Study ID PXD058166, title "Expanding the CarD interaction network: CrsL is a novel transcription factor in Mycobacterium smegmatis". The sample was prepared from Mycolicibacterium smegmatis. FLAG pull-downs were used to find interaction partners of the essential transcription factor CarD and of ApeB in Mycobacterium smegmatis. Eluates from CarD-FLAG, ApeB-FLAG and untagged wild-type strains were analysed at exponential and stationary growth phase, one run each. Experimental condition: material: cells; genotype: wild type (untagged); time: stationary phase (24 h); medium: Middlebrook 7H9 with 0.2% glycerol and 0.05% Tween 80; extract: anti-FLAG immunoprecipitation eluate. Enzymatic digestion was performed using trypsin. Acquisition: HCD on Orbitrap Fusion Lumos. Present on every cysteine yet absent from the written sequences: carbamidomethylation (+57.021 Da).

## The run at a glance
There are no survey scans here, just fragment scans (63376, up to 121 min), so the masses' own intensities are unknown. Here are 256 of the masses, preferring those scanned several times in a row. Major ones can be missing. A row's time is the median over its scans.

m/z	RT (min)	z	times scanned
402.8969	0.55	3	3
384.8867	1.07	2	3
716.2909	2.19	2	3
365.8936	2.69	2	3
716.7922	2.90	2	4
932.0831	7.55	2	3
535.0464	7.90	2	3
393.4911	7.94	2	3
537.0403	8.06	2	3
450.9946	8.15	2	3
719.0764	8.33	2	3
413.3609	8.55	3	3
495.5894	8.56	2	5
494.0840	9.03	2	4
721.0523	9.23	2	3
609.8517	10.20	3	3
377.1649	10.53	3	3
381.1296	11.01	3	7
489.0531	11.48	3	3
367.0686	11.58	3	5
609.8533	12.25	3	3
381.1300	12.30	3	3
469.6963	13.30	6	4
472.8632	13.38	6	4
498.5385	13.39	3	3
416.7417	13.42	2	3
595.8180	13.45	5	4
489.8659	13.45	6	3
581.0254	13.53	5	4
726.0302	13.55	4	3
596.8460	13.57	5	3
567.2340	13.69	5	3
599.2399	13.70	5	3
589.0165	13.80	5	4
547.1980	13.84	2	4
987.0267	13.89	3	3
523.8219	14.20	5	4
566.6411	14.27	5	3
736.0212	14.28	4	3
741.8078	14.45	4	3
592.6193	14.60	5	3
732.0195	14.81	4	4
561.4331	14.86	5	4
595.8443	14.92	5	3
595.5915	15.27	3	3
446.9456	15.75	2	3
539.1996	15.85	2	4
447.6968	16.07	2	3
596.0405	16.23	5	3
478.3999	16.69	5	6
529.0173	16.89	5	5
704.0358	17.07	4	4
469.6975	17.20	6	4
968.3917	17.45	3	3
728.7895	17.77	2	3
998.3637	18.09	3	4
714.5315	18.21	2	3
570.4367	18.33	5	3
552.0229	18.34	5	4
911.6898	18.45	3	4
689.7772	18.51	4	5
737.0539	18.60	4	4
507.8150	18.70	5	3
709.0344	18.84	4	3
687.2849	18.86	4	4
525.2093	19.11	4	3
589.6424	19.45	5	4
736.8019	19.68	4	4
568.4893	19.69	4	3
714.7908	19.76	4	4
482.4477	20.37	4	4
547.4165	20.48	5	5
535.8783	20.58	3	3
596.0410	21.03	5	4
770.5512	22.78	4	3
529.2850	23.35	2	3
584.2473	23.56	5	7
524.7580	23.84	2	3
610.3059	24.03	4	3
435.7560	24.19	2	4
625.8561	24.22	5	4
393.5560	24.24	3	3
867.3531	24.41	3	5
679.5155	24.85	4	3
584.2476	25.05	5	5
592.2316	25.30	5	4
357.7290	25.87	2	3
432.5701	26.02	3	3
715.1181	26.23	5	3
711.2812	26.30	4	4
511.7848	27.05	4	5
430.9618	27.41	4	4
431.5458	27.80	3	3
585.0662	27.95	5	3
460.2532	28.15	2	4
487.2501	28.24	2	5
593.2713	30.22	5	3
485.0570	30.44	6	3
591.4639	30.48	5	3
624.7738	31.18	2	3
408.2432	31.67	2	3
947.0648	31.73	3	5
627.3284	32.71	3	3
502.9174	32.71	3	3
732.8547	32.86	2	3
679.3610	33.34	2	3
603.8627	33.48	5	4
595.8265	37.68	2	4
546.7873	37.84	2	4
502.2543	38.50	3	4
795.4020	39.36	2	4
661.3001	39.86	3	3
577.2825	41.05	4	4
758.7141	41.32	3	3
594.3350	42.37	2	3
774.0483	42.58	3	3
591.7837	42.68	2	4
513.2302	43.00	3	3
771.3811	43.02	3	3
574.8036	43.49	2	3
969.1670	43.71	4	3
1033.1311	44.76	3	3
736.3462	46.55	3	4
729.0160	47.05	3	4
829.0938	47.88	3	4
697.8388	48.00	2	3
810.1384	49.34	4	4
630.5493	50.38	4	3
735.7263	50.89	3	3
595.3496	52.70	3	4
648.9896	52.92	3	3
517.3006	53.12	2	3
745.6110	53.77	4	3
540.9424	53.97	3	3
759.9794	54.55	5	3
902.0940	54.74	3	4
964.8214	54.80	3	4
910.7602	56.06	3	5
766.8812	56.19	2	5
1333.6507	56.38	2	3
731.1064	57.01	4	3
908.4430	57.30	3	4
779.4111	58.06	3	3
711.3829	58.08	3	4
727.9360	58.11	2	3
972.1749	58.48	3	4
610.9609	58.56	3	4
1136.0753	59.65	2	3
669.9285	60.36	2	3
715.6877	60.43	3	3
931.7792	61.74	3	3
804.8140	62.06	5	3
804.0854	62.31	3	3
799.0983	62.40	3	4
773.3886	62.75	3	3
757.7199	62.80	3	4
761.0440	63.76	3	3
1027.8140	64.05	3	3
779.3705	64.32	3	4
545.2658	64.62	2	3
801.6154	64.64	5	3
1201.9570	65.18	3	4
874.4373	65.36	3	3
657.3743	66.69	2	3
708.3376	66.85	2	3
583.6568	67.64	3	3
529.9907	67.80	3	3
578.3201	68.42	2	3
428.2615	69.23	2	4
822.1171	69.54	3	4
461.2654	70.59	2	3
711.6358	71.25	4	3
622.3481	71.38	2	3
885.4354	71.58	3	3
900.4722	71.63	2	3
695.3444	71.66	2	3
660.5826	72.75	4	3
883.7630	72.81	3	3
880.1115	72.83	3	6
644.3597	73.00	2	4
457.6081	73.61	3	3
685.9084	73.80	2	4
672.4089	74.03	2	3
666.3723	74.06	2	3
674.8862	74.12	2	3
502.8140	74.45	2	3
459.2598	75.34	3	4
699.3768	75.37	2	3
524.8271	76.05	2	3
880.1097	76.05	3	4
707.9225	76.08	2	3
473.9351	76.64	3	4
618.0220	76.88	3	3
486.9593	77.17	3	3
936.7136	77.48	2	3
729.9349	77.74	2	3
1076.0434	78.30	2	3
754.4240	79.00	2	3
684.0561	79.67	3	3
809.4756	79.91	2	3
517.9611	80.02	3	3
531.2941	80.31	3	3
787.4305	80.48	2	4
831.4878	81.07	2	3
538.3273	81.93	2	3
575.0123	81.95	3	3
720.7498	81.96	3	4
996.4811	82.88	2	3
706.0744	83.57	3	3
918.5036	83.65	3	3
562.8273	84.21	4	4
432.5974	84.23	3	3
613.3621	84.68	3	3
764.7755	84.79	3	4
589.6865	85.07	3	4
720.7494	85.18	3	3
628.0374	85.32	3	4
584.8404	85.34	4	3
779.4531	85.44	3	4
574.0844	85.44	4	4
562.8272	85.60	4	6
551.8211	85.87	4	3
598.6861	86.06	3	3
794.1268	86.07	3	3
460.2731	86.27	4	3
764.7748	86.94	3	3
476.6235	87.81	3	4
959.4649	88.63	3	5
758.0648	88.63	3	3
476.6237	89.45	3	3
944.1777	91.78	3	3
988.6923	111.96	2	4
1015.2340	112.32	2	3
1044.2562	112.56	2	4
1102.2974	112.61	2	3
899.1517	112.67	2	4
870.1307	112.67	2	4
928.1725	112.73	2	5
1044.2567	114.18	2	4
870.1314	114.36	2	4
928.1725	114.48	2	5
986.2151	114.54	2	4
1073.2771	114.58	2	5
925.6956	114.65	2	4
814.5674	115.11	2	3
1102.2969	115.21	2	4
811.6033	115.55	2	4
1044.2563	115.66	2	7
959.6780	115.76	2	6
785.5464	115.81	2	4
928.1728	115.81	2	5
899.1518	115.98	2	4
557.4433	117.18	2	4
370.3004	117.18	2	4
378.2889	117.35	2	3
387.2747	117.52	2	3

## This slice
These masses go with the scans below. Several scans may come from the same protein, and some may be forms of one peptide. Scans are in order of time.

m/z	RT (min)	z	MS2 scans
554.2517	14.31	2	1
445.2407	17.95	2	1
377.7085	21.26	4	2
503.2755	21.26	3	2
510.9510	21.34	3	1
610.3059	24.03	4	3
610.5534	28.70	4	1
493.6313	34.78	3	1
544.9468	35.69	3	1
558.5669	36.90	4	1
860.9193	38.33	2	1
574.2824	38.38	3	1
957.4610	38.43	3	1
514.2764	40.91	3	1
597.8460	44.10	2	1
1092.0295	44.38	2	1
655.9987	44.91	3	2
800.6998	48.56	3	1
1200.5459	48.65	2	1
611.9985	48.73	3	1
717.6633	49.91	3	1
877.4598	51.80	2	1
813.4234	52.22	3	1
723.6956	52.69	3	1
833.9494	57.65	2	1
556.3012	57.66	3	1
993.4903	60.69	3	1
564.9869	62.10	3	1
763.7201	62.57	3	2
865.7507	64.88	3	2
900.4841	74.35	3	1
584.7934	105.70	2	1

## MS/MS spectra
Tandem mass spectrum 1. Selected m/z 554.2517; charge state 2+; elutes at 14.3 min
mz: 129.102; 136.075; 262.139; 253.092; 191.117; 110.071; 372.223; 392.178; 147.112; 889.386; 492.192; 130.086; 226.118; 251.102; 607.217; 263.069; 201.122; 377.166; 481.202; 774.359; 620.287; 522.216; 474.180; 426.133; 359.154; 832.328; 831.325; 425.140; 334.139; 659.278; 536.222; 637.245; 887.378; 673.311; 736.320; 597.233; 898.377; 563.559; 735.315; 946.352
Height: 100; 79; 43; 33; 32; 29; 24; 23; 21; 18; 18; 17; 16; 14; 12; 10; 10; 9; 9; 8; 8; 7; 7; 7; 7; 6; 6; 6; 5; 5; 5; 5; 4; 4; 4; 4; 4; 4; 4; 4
Sequences that fit:
  AFDTEGDPQK [99%]
Peak annotations: 129.10 = y1-H2O; 130.09 = y1-NH3; 147.11 = y1; 191.12 = a2; 334.14 = b3; 372.22 = y3; 673.31 = y6; 774.36 = y7; 889.39 = y8

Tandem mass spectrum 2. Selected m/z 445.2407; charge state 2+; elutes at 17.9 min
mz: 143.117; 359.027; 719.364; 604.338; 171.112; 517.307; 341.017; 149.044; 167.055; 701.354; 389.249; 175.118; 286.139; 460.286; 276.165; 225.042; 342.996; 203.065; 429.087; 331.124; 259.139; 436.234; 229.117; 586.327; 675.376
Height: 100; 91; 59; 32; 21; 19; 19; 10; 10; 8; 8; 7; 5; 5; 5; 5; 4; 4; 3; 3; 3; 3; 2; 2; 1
Sequences that fit:
  GIDSGAITR [99%]
Peak annotations: 143.12 = a2; 171.11 = b2; 175.12 = y1; 203.07 = int(DS); 229.12 = int(ID); 259.14 = y2-NH3; 276.17 = y2; 286.14 = b3; 331.12 = int(DSGA); 389.25 = y3; 436.23 = precursor-H2O++; 460.29 = y4; 517.31 = y5; 586.33 = y6-H2O; 604.34 = y6; 701.35 = y7-H2O; 719.36 = y7

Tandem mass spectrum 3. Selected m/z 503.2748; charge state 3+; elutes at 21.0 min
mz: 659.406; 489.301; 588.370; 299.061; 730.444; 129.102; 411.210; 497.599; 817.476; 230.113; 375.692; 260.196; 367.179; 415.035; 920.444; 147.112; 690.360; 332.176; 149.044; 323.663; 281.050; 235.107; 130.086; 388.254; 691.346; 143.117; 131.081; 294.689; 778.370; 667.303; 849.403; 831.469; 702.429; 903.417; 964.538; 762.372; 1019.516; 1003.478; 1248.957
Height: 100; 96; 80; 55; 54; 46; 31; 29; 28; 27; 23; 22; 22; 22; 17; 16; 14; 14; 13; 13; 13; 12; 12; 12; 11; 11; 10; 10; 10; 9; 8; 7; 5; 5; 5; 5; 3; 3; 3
Sequences that fit:
  KGDKDFSAAVTQIK [99%]
Peak annotations: 129.10 = y1-H2O; 130.09 = y1-NH3; 147.11 = y1; 230.11 = int(TQ); 235.11 = int(FS); 260.20 = y2; 294.69 = y5++; 388.25 = y3; 489.30 = y4; 497.60 = precursor-NH3+++; 588.37 = y5; 659.41 = y6; 690.36 = y13++; 730.44 = y7; 778.37 = b7; 817.48 = y8; 849.40 = b8; 903.42 = b9-NH3; 920.44 = b9; 964.54 = y9; 1019.52 = b10

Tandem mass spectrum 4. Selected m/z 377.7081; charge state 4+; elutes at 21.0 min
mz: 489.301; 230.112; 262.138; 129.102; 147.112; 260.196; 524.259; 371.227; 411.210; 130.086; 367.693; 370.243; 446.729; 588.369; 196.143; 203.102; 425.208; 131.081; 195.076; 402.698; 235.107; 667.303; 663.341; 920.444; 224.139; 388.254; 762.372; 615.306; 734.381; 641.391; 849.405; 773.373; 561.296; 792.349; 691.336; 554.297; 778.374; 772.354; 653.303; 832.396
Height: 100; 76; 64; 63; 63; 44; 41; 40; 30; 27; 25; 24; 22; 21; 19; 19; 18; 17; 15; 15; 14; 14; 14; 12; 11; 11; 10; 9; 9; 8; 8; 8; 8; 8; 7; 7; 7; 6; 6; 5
Same neutral mass as scan 3, at another charge and at about the same time. Recurring here: scan 3's b7, b8, b9, y1, y2, y3, y4 and y5.
Sequences that fit:
  KGDKDFSAAVTQIK [99%]
Peak annotations: 129.10 = y1-H2O; 130.09 = y1-NH3; 147.11 = y1; 230.11 = int(TQ); 235.11 = int(FS); 260.20 = y2; 370.24 = y3-H2O; 371.23 = y3-NH3; 388.25 = y3; 425.21 = b8++; 489.30 = y4; 588.37 = y5; 641.39 = y6-H2O; 663.34 = a6; 691.34 = b6; 778.37 = b7; 849.41 = b8; 920.44 = b9

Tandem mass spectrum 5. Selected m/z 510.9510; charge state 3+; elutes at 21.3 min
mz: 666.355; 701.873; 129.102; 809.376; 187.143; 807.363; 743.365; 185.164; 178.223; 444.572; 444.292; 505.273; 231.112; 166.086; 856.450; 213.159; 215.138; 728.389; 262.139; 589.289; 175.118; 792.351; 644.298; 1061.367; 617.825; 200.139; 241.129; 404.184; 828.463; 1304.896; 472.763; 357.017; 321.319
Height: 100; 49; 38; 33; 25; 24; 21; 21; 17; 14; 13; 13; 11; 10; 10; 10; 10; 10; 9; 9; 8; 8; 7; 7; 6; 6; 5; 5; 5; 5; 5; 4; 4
Sequences that fit:
  KAPYRNEIDLVGR [90%]
Peak annotations: 175.12 = y1; 200.14 = b2; 444.29 = y4; 444.57 = y11+++; 505.27 = precursor-NH3+++; 617.83 = y10++; 666.36 = y11++; 701.87 = y12++

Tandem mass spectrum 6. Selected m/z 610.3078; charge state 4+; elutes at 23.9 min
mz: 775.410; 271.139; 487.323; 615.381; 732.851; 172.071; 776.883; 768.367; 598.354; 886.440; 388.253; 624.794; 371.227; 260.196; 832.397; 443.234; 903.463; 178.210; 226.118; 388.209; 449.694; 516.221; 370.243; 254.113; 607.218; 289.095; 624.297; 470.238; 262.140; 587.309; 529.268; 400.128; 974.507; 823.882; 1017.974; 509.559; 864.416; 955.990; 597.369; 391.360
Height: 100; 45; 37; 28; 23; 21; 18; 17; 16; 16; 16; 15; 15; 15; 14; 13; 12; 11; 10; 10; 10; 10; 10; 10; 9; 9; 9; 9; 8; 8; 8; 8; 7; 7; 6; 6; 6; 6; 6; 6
Sequences that fit:
  NGVQMAIDKHNAANAQCQVQLK [90%]
Peak annotations: 172.07 = b2; 254.11 = b3-NH3; 260.20 = y2; 271.14 = b3; 289.10 = int(QC); 370.24 = y3-H2O; 371.23 = y3-NH3; 388.21 = y6++; 388.25 = y3; 470.24 = b9-H2O++; 487.32 = y4; 516.22 = int(QCQV); 598.35 = y5-NH3; 615.38 = y5; 732.85 = b14++; 768.37 = b15++; 775.41 = y6; 823.88 = b16-NH3++; 832.40 = b16++; 886.44 = y7-NH3; 903.46 = y7; 974.51 = y8

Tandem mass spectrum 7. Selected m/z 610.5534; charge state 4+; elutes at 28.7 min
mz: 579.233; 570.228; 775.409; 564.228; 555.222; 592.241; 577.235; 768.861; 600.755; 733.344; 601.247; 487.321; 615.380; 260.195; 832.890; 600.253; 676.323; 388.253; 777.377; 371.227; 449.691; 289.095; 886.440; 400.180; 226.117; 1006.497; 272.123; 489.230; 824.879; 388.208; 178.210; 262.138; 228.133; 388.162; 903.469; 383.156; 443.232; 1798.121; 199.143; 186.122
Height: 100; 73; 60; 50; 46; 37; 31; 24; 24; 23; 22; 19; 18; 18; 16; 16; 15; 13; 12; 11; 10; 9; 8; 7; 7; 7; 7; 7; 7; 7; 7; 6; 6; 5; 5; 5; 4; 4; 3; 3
Compared with scan 6, the neutral mass is about 0.98 Da heavier. Shared peaks include that scan's y2, y3, y4, y5, y6, y6++ and y7. Shifted by that mass, divided by the ion's charge: scan 6's b3 to 272.12, b14++ to 733.34, b15++ to 768.86, b16++ to 832.89.
Sequences that fit:
  N[Deamidated]GVQMAIDKHNAANAQCQVQLK [85%]
  anything else [15%]
Peak annotations: 260.20 = y2; 272.12 = b3; 371.23 = y3-NH3; 383.16 = b4-NH3; 388.16 = int(CQV); 388.21 = y6++; 388.25 = y3; 400.18 = b4; 487.32 = y4; 489.23 = b14+++; 615.38 = y5; 676.32 = b13++; 733.34 = b14++; 768.86 = b15++; 775.41 = y6; 832.89 = b16++; 886.44 = y7-NH3; 903.47 = y7

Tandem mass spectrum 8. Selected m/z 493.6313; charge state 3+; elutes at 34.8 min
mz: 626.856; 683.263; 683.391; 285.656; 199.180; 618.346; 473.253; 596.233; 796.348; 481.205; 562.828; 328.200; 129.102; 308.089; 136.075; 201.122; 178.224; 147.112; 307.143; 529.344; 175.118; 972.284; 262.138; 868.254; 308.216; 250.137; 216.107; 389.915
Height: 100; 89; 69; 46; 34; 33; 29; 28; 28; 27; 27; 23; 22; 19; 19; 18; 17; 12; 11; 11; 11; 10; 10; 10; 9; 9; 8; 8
Sequences that fit:
  LLQQRPVDLLGAR [90%]
Peak annotations: 175.12 = y1; 199.18 = a2; 529.34 = y5; 562.83 = y10++; 618.35 = y11-NH3++; 626.86 = y11++; 683.39 = y12++
Probably co-isolated: CLKAPILSDSSCK (3+), giving 147.11 = y1; 307.14 = y2; 473.25 = b4; 481.21 = y4; 596.23 = y5; 683.26 = y6; 796.35 = y7

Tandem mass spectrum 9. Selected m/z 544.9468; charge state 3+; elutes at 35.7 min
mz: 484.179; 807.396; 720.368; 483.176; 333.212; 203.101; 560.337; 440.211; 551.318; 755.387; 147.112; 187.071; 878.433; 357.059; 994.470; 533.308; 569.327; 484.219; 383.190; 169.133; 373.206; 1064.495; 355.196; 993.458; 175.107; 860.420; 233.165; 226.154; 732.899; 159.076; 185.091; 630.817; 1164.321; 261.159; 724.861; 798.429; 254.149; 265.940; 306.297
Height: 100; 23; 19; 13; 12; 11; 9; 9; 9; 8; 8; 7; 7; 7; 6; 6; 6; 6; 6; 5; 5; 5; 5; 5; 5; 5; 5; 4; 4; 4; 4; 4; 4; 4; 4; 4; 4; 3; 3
Sequences that fit:
  TTLGPVADASCNISVK [99%]
Peak annotations: 147.11 = y1; 159.08 = int(AS); 175.11 = a2; 185.09 = b2-H2O; 187.07 = int(AD); 203.10 = b2; 254.15 = int(GPV); 333.21 = y3; 355.20 = b4-H2O; 373.21 = b4; 383.19 = int(PVAD); 551.32 = b6-H2O; 560.34 = y5; 569.33 = b6; 630.82 = y12++; 720.37 = y6; 755.39 = b8; 807.40 = y7; 860.42 = y8-H2O; 878.43 = y8; 993.46 = y9; 1064.50 = y10

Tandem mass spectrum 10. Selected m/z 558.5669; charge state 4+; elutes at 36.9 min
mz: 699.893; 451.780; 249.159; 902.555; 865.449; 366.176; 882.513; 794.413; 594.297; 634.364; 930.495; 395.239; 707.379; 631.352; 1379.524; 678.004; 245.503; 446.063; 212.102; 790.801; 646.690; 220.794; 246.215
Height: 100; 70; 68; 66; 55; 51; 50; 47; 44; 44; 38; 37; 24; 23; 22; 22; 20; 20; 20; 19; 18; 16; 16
Sequences that fit:
  SRHPVVLIPGGPGVASIQQYR [90%]
Peak annotations: 212.10 = int(PGG); 366.18 = int(PGGPG); 395.24 = b7++; 451.78 = b8++; 594.30 = y4; 634.36 = b13++; 707.38 = y5; 794.41 = y6; 865.45 = y7; 902.56 = b8

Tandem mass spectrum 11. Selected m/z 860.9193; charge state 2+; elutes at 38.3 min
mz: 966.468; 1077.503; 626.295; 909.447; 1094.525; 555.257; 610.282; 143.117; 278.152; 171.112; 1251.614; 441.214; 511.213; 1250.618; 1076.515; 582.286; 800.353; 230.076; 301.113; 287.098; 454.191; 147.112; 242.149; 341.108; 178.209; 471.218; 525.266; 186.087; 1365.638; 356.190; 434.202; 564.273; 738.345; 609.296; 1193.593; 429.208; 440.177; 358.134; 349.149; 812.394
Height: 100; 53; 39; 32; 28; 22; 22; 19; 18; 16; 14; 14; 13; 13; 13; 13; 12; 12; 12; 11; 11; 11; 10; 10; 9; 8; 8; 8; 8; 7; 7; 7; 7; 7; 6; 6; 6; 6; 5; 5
Sequences that fit:
  GLANDGVQGPSVANYMK [99%]
Peak annotations: 143.12 = a2; 147.11 = y1; 171.11 = b2; 186.09 = int(AN); 230.08 = int(ND); 242.15 = b3; 278.15 = y2; 287.10 = int(NDG); 301.11 = int(AND); 349.15 = int(ANY); 356.19 = b4; 358.13 = int(ANDG); 441.21 = y3; 454.19 = b5-NH3; 471.22 = b5; 511.21 = b6-NH3; 555.26 = y4; 609.30 = b7-H2O; 610.28 = b7-NH3; 626.30 = y5; 738.35 = b8-NH3; 812.39 = b9; 909.45 = b10; 966.47 = y9; 1076.52 = y10-H2O; 1077.50 = y10-NH3; 1094.53 = y10; 1193.59 = y11; 1250.62 = y12; 1251.61 = y12 isotope; 1365.64 = y13

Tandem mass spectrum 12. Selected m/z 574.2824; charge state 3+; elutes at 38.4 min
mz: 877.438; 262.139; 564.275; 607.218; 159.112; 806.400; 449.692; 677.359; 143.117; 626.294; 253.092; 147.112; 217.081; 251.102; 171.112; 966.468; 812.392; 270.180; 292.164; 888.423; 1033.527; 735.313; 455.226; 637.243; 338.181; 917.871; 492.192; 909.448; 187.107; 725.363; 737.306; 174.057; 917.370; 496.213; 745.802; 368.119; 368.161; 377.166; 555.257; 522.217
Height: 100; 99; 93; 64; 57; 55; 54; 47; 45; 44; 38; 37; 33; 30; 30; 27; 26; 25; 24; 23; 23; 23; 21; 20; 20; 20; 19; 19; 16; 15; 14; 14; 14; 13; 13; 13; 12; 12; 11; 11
The same neutral mass as scan 11, in a different charge state and at about the same time. The peaks in common include that scan's b2, b9, y1, y4, y5 and y9.
Sequences that fit:
  GLANDGVQGPSVANYMK [99%]
Peak annotations: 143.12 = a2; 147.11 = y1; 171.11 = b2; 338.18 = b4-H2O; 455.23 = y8++; 555.26 = y4; 626.29 = y5; 725.36 = y6; 812.39 = b9; 966.47 = y9
Probably co-isolated: LGVAELPEYR (2+), giving 270.18 = b3; 564.28 = y4; 677.36 = y5; 806.40 = y6; 877.44 = y7; 1033.53 = y9

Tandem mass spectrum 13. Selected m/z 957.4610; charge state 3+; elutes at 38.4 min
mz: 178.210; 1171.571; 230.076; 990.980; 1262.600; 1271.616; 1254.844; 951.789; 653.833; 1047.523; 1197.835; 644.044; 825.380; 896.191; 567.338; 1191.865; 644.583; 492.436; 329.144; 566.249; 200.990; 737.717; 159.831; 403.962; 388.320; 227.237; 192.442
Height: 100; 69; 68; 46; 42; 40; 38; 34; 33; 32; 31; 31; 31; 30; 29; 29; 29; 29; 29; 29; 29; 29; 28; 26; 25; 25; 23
Sequences that fit:
  DGGVEATFISADGTKDPEFVKQAGESSK [60%]
  anything else [40%]
Peak annotations: 230.08 = b3; 329.14 = b4; 653.83 = y12++; 951.79 = precursor-NH3+++; 990.98 = y19++; 1047.52 = y20++; 1171.57 = y22++; 1262.60 = y24-H2O++; 1271.62 = y24++

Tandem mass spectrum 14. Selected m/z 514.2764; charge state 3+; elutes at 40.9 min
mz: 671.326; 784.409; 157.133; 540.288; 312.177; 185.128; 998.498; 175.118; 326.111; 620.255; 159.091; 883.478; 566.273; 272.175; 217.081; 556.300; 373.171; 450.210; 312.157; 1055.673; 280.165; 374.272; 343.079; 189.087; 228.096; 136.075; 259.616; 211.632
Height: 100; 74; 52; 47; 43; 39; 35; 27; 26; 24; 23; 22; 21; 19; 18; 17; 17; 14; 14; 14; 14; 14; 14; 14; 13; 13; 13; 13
Sequences that fit:
  LATSGLDVIMVEHR [99%]
Peak annotations: 157.13 = a2; 175.12 = y1; 185.13 = b2; 189.09 = int(TS); 312.18 = y2; 373.17 = int(SGLD); 540.29 = y4; 556.30 = y9++; 671.33 = y5; 784.41 = y6; 883.48 = y7; 998.50 = y8

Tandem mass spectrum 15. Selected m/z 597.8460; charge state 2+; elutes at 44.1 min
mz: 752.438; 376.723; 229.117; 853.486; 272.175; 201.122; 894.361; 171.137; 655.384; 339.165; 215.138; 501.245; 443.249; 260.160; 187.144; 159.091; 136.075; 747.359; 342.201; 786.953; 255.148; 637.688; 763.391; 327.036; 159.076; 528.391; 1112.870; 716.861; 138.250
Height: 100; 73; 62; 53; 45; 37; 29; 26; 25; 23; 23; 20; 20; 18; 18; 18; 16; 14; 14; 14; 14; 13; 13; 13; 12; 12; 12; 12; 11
Sequences that fit:
  DLITPPALAQR [90%]
Peak annotations: 187.14 = int(IT-CO); 201.12 = a2; 215.14 = int(IT); 229.12 = b2; 342.20 = b3; 376.72 = y7++; 443.25 = b4; 655.38 = y6; 752.44 = y7; 853.49 = y8

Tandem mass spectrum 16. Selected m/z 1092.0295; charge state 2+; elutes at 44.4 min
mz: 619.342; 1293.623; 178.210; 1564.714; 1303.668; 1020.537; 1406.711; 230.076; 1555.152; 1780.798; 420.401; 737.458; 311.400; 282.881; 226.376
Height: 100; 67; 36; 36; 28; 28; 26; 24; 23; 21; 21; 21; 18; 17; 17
Sequences that fit:
  DGGVEATFISADGTKDPEFVK [90%]
Peak annotations: 230.08 = b3; 619.34 = y5; 1020.54 = y9; 1293.62 = y12; 1406.71 = y13; 1564.71 = b16

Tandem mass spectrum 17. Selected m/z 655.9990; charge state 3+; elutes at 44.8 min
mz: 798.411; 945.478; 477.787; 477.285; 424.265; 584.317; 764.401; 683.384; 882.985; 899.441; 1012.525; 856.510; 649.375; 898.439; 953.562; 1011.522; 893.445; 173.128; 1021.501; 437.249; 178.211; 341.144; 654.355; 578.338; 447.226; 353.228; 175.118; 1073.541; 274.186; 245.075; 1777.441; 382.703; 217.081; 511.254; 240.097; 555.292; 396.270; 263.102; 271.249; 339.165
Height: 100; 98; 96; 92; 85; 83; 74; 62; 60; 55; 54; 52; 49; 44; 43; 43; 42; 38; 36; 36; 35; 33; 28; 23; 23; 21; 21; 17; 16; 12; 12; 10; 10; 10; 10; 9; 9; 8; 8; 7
Sequences that fit:
  RPVAPGADEQFDVFYVR [99%]
Peak annotations: 175.12 = y1; 217.08 = int(DE-CO); 245.08 = int(DE); 263.10 = int(FD); 274.19 = y2; 341.14 = int(PGAD); 353.23 = b3; 382.70 = b8++; 396.27 = a4; 424.27 = b4; 437.25 = y3; 447.23 = b9++; 511.25 = b10++; 578.34 = b6; 584.32 = y4; 649.38 = b7; 683.38 = y5; 764.40 = b8; 798.41 = y6; 893.45 = b9; 945.48 = y7; 1021.50 = b10; 1073.54 = y8
Probably co-isolated: SLPREWELPPIEELKK (3+), giving 856.51 = y7; 898.44 = b7; 953.56 = y8; 1011.52 = b8

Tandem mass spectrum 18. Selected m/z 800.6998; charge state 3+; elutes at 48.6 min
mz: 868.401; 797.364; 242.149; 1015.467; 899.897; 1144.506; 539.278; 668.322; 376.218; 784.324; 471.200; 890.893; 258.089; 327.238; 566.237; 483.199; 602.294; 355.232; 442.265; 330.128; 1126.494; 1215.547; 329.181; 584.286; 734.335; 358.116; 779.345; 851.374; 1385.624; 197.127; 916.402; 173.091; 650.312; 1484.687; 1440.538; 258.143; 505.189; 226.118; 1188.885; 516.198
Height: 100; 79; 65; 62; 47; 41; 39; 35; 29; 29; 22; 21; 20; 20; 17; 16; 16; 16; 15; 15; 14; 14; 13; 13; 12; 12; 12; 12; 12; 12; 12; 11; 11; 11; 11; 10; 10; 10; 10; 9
Sequences that fit:
  GALLSCPCGPATAEFAEEYTQK [99%]
Peak annotations: 173.09 = int(AT); 226.12 = int(GPA); 242.15 = b3; 258.09 = int(CP); 258.14 = y2-NH3; 327.24 = a4; 330.13 = int(AEE); 355.23 = b4; 376.22 = y3; 442.27 = b5; 483.20 = int(PCGPA); 539.28 = y4; 584.29 = b6-H2O; 602.29 = b6; 650.31 = y5-H2O; 668.32 = y5; 734.34 = y13-NH3++; 797.36 = y6; 851.37 = y15++; 868.40 = y7; 890.89 = y16-H2O++; 899.90 = y16++; 916.40 = b9; 1015.47 = y8; 1126.49 = y9-H2O; 1144.51 = y9; 1215.55 = y10; 1385.62 = b14; 1484.69 = y13

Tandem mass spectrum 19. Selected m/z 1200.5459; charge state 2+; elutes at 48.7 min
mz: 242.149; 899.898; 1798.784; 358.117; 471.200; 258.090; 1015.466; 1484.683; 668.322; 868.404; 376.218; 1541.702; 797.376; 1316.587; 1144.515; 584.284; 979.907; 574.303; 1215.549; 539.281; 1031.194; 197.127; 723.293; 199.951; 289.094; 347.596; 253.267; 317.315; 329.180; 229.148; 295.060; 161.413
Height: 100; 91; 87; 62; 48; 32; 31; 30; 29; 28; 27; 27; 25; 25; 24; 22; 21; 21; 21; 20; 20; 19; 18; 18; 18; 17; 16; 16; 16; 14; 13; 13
Same neutral mass as scan 18, at another charge and at about the same time. The peaks in common include that scan's y5, y6, y7, y8, y9, y10, y13 and y16++.
Sequences that fit:
  GALLSCPCGPATAEFAEEYTQK [99%]
Peak annotations: 242.15 = b3; 258.09 = int(CP); 376.22 = y3; 539.28 = y4; 584.28 = b6-H2O; 668.32 = y5; 797.38 = y6; 868.40 = y7; 899.90 = y16++; 979.91 = y17++; 1015.47 = y8; 1144.52 = y9; 1215.55 = y10; 1316.59 = y11; 1484.68 = y13; 1541.70 = y14; 1798.78 = y16

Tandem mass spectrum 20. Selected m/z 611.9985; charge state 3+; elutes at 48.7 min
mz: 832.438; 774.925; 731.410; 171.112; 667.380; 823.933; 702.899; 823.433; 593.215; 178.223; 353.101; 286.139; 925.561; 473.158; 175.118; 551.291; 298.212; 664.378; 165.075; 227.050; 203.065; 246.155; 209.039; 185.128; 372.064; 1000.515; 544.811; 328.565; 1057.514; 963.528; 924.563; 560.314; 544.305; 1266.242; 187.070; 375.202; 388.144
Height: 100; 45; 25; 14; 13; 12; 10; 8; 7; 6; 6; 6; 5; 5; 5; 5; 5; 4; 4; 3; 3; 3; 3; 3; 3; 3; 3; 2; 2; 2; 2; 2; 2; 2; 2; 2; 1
Compared with scan 2, the neutral mass is about 944.51 Da heavier. Recurring here: that scan's b2, b3 and y1.
Sequences that fit:
  GIDSGAITRADLLNYVR [99%]
Peak annotations: 171.11 = b2; 175.12 = y1; 185.13 = int(AI); 187.07 = int(AD); 203.07 = int(DS); 286.14 = b3; 551.29 = y4; 560.31 = y9++; 664.38 = y5; 667.38 = y11++; 702.90 = y12++; 731.41 = y13++; 774.93 = y14++; 823.43 = y15-H2O++; 823.93 = y15-NH3++; 832.44 = y15++; 963.53 = y8; 1057.51 = b11

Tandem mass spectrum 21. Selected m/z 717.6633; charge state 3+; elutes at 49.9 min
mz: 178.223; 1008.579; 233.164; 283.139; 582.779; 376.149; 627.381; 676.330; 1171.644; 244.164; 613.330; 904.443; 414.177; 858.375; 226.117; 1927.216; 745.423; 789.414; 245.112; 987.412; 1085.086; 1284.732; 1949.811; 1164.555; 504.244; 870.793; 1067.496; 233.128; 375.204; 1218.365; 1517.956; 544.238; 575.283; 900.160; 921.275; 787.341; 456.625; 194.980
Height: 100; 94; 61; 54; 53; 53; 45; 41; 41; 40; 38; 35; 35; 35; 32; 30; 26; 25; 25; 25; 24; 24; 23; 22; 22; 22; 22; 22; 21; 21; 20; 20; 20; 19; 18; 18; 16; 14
Sequences that fit:
  FHEPFEAEPYDLTAEMPK [99%]
Peak annotations: 244.16 = y2; 375.20 = y3; 376.15 = int(PYD); 414.18 = b3; 504.24 = y4; 575.28 = y5; 582.78 = y10++; 676.33 = y6; 787.34 = b6; 789.41 = y7; 858.38 = b7; 904.44 = y8; 987.41 = b8; 1067.50 = y9; 1164.56 = y10

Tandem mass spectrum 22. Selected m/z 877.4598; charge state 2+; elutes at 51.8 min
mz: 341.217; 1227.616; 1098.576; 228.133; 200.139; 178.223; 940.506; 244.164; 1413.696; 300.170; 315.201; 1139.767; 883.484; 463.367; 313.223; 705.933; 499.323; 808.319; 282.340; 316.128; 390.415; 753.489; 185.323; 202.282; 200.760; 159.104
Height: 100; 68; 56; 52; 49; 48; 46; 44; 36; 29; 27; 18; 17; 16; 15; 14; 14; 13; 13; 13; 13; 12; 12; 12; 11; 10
Sequences that fit:
  NLLWEGTGPDTAALAPK [99%]
Peak annotations: 200.14 = a2; 228.13 = b2; 244.16 = y2; 300.17 = int(LW); 313.22 = a3; 315.20 = y3; 316.13 = int(WE); 341.22 = b3; 499.32 = y5; 883.48 = y9; 940.51 = y10; 1098.58 = y12; 1227.62 = y13; 1413.70 = y14

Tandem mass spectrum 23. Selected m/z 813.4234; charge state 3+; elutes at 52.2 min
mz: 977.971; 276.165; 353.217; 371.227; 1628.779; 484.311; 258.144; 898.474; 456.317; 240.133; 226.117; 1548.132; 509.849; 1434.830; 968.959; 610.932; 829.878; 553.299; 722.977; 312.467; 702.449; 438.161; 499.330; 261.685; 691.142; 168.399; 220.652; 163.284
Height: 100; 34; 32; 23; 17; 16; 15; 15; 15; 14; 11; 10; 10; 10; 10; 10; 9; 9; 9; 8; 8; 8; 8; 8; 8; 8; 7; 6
Sequences that fit:
  VASLIPGATPVCMATAAHSIVDTR [90%]
Peak annotations: 226.12 = int(PGA); 240.13 = b3-H2O; 258.14 = b3; 276.17 = y2; 353.22 = b4-H2O; 371.23 = b4; 456.32 = a5; 484.31 = b5; 898.47 = y8; 968.96 = y19-H2O++; 977.97 = y19++; 1628.78 = y15

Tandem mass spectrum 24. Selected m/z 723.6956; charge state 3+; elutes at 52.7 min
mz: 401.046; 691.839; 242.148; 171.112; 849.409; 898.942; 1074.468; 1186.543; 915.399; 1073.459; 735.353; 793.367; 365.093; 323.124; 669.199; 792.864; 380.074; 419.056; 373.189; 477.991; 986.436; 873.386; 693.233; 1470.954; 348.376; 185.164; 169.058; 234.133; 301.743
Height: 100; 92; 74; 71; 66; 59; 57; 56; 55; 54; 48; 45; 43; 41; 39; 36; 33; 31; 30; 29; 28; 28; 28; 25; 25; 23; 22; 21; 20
Sequences that fit:
  VAAMVLDSPVLSAHDLDEMR [99%]
Peak annotations: 171.11 = b2; 242.15 = b3; 373.19 = b4; 691.84 = y12++; 735.35 = y13++; 792.86 = y14++; 793.37 = y14++ isotope; 849.41 = y15++; 898.94 = y16++; 915.40 = y7; 986.44 = y8; 1073.46 = y9; 1074.47 = y9 isotope; 1186.54 = y10

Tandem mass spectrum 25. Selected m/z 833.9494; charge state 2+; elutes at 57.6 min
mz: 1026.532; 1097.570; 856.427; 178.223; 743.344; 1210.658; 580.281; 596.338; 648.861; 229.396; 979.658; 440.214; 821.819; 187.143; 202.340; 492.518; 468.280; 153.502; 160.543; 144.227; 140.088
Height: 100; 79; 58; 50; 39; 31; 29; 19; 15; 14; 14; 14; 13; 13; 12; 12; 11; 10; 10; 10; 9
Sequences that fit:
  LTGGQLAGLLYGYGGAR [90%]
Peak annotations: 187.14 = a2; 440.21 = b5-NH3; 580.28 = y6; 743.34 = y7; 856.43 = y8; 1026.53 = y10; 1097.57 = y11; 1210.66 = y12

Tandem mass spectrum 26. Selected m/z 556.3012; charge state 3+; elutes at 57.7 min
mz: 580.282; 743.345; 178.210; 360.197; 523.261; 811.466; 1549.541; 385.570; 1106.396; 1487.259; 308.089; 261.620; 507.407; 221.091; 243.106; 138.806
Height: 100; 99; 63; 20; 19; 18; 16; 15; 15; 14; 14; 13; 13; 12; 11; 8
Sequences that fit:
  LTGGQLAGLLYGYGGAR [90%]
Peak annotations: 221.09 = int(YG); 243.11 = int(GGQ); 360.20 = y4; 523.26 = y5; 580.28 = y6; 743.35 = y7; 811.47 = b9

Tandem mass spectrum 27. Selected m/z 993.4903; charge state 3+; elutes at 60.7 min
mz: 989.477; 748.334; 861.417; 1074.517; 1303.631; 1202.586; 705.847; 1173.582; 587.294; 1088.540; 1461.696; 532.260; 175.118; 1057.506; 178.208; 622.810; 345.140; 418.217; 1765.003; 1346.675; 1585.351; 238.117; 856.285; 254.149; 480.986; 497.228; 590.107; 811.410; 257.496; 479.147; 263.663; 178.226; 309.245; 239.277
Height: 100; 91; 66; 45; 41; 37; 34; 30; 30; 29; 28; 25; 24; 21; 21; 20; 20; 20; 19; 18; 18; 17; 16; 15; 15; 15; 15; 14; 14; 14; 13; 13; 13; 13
Sequences that fit:
  ATGDVFNQAGLVATTASATNVQLSENGWR [90%]
Peak annotations: 175.12 = y1; 345.14 = b4; 418.22 = y3; 532.26 = y4; 748.33 = y6; 861.42 = y7; 989.48 = y8; 1074.52 = b11; 1088.54 = y9; 1173.58 = b12; 1202.59 = y10; 1303.63 = y11; 1461.70 = y13

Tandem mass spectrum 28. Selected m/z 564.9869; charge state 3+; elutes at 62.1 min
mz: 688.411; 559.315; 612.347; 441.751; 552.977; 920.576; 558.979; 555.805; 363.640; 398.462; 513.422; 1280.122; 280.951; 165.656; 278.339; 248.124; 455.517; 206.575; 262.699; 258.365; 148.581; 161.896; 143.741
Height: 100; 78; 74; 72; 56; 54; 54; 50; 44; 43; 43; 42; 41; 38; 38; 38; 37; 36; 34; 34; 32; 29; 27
Sequences that fit:
  QLDLLLDGHTLLWR [90%]
Peak annotations: 441.75 = y7++; 555.81 = y9++; 558.98 = precursor-H2O+++; 559.32 = precursor-NH3+++; 612.35 = y10++; 688.41 = y5

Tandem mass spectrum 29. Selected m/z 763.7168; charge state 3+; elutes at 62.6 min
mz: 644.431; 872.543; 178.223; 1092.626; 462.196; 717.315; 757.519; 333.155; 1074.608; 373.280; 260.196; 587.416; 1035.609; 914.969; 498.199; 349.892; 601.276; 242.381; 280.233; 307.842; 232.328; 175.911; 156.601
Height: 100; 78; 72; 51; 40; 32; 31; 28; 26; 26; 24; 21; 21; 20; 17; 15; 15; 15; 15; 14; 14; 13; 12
Sequences that fit:
  FGQEPGTYSTEGYDLGTILLK [99%]
Peak annotations: 260.20 = y2; 333.16 = b3; 373.28 = y3; 462.20 = b4; 587.42 = y5; 644.43 = y6; 717.32 = b7; 757.52 = y7; 872.54 = y8; 1035.61 = y9; 1074.61 = y10-H2O; 1092.63 = y10

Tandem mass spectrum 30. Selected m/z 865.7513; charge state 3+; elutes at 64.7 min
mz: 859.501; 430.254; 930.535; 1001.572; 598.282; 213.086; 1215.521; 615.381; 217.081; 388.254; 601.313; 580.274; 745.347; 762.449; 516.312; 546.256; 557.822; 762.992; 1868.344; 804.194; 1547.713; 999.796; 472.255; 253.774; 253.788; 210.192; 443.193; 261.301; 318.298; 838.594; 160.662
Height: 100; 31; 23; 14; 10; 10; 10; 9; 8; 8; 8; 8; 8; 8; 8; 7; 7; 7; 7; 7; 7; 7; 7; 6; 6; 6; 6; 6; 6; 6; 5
Sequences that fit:
  GAAPDSVFYSGYYSEAAPFVQQLK [90%]
Peak annotations: 213.09 = int(PD); 217.08 = int(SE); 388.25 = y3; 430.25 = y7++; 472.26 = int(PFVQ); 516.31 = y4; 546.26 = int(PDSVF); 580.27 = b7-H2O; 598.28 = b7; 615.38 = y5; 745.35 = b8; 762.45 = y6; 859.50 = y7; 930.54 = y8; 1001.57 = y9; 1215.52 = b12

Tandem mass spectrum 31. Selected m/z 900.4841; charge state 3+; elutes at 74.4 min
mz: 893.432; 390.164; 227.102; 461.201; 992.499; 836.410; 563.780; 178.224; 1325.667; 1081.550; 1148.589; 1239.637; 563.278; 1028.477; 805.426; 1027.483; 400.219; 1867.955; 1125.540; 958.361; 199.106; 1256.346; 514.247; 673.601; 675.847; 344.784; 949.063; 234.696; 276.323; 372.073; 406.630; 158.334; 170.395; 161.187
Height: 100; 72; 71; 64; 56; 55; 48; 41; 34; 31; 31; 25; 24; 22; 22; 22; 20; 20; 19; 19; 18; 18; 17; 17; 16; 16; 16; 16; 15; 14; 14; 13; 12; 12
Sequences that fit:
  ATGVAPQIVDEPFIIGVVGPAFSGETK [90%]
Peak annotations: 400.22 = b5; 836.41 = y8; 893.43 = y9; 992.50 = y10; 1081.55 = b11; 1148.59 = y12; 1325.67 = b13

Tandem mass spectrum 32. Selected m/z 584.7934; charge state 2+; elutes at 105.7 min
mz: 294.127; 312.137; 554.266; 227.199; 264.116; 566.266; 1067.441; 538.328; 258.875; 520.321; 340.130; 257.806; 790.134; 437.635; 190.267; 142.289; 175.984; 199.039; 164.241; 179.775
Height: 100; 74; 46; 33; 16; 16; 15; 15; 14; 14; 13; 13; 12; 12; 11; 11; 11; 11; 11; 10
Sequences that fit: no peptide assigned

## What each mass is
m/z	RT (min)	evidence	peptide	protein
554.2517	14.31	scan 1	AFDTEGDPQK	Extracellular ligand-binding receptor (I7G1I1)
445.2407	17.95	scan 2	GIDSGAITR	Extracellular ligand-binding receptor (I7G1I1)
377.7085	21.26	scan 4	KGDKDFSAAVTQIK	Extracellular ligand-binding receptor (I7G1I1)
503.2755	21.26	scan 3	KGDKDFSAAVTQIK	Extracellular ligand-binding receptor (I7G1I1)
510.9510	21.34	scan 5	KAPYRNEIDLVGR	Alpha/beta hydrolase fold protein (I7GDA4)
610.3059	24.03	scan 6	NGVQMAIDKHNAANAQCQVQLK	Extracellular ligand-binding receptor (I7G1I1)
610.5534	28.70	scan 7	N[Deamidated]GVQMAIDKHNAANAQCQVQLK	Extracellular ligand-binding receptor (I7G1I1)
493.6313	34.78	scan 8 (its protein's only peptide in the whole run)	LLQQRPVDLLGAR	Efflux ABC transporter, permease protein (A0QVC1) (rests on one peptide)
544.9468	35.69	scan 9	TTLGPVADASCNISVK	Extracellular ligand-binding receptor (I7G1I1)
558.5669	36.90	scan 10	SRHPVVLIPGGPGVASIQQYR	Alpha/beta hydrolase fold protein (I7GDA4)
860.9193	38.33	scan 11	GLANDGVQGPSVANYMK	Extracellular ligand-binding receptor (I7G1I1)
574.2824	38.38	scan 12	GLANDGVQGPSVANYMK	Extracellular ligand-binding receptor (I7G1I1)
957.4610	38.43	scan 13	DGGVEATFISADGTKDPEFVKQAGESSK (uncertain)	Extracellular ligand-binding receptor (I7G1I1), if the peptide is right
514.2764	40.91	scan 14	LATSGLDVIMVEHR	Alpha/beta hydrolase fold protein (I7GDA4)
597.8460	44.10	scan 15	DLITPPALAQR	Alpha/beta hydrolase fold protein (I7GDA4)
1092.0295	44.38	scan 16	DGGVEATFISADGTKDPEFVK	Extracellular ligand-binding receptor (I7G1I1)
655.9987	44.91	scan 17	RPVAPGADEQFDVFYVR	Alpha/beta hydrolase fold protein (I7GDA4)
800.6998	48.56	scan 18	GALLSCPCGPATAEFAEEYTQK	Extracellular ligand-binding receptor (I7G1I1)
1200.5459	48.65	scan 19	GALLSCPCGPATAEFAEEYTQK	Extracellular ligand-binding receptor (I7G1I1)
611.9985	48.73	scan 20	GIDSGAITRADLLNYVR	Extracellular ligand-binding receptor (I7G1I1)
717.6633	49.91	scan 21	FHEPFEAEPYDLTAEMPK	Alpha/beta hydrolase fold protein (I7GDA4)
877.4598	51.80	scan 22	NLLWEGTGPDTAALAPK	Alpha/beta hydrolase fold protein (I7GDA4)
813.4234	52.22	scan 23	VASLIPGATPVCMATAAHSIVDTR	Alpha/beta hydrolase fold protein (I7GDA4)
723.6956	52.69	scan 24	VAAMVLDSPVLSAHDLDEMR	Alpha/beta hydrolase fold protein (I7GDA4)
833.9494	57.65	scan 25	LTGGQLAGLLYGYGGAR	Alpha/beta hydrolase fold protein (I7GDA4)
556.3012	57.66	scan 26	LTGGQLAGLLYGYGGAR	Alpha/beta hydrolase fold protein (I7GDA4)
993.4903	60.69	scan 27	ATGDVFNQAGLVATTASATNVQLSENGWR	Extracellular ligand-binding receptor (I7G1I1)
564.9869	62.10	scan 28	QLDLLLDGHTLLWR	Alpha/beta hydrolase fold protein (I7GDA4)
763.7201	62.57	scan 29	FGQEPGTYSTEGYDLGTILLK	Extracellular ligand-binding receptor (I7G1I1)
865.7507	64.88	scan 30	GAAPDSVFYSGYYSEAAPFVQQLK	Extracellular ligand-binding receptor (I7G1I1)
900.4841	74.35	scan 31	ATGVAPQIVDEPFIIGVVGPAFSGETK	Extracellular ligand-binding receptor (I7G1I1)
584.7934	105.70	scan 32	unassigned	-

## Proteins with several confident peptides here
- Scans 1, 2, 3, 4, 6, 7, 9, 11, 12, 16, 18, 19, 20, 27, 29, 30 and 31: 13 peptides of Extracellular ligand-binding receptor (MSMEI_3164, I7G1I1). These scans cover residues 97-184, 189-205, 232-306 and 314-373 of its 403 residues. Scan 13 may belong here too.
- Scans 5, 10, 14, 15, 17, 21, 22, 23, 24, 25, 26 and 28: 11 peptides of Alpha/beta hydrolase fold protein (MSMEI_4872, I7GDA4). These scans cover residues 59-75, 80-100, 106-119, 182-201, 206-222, 232-248, 253-266, 278-290, 322-339 and 352-386 of its 446 residues.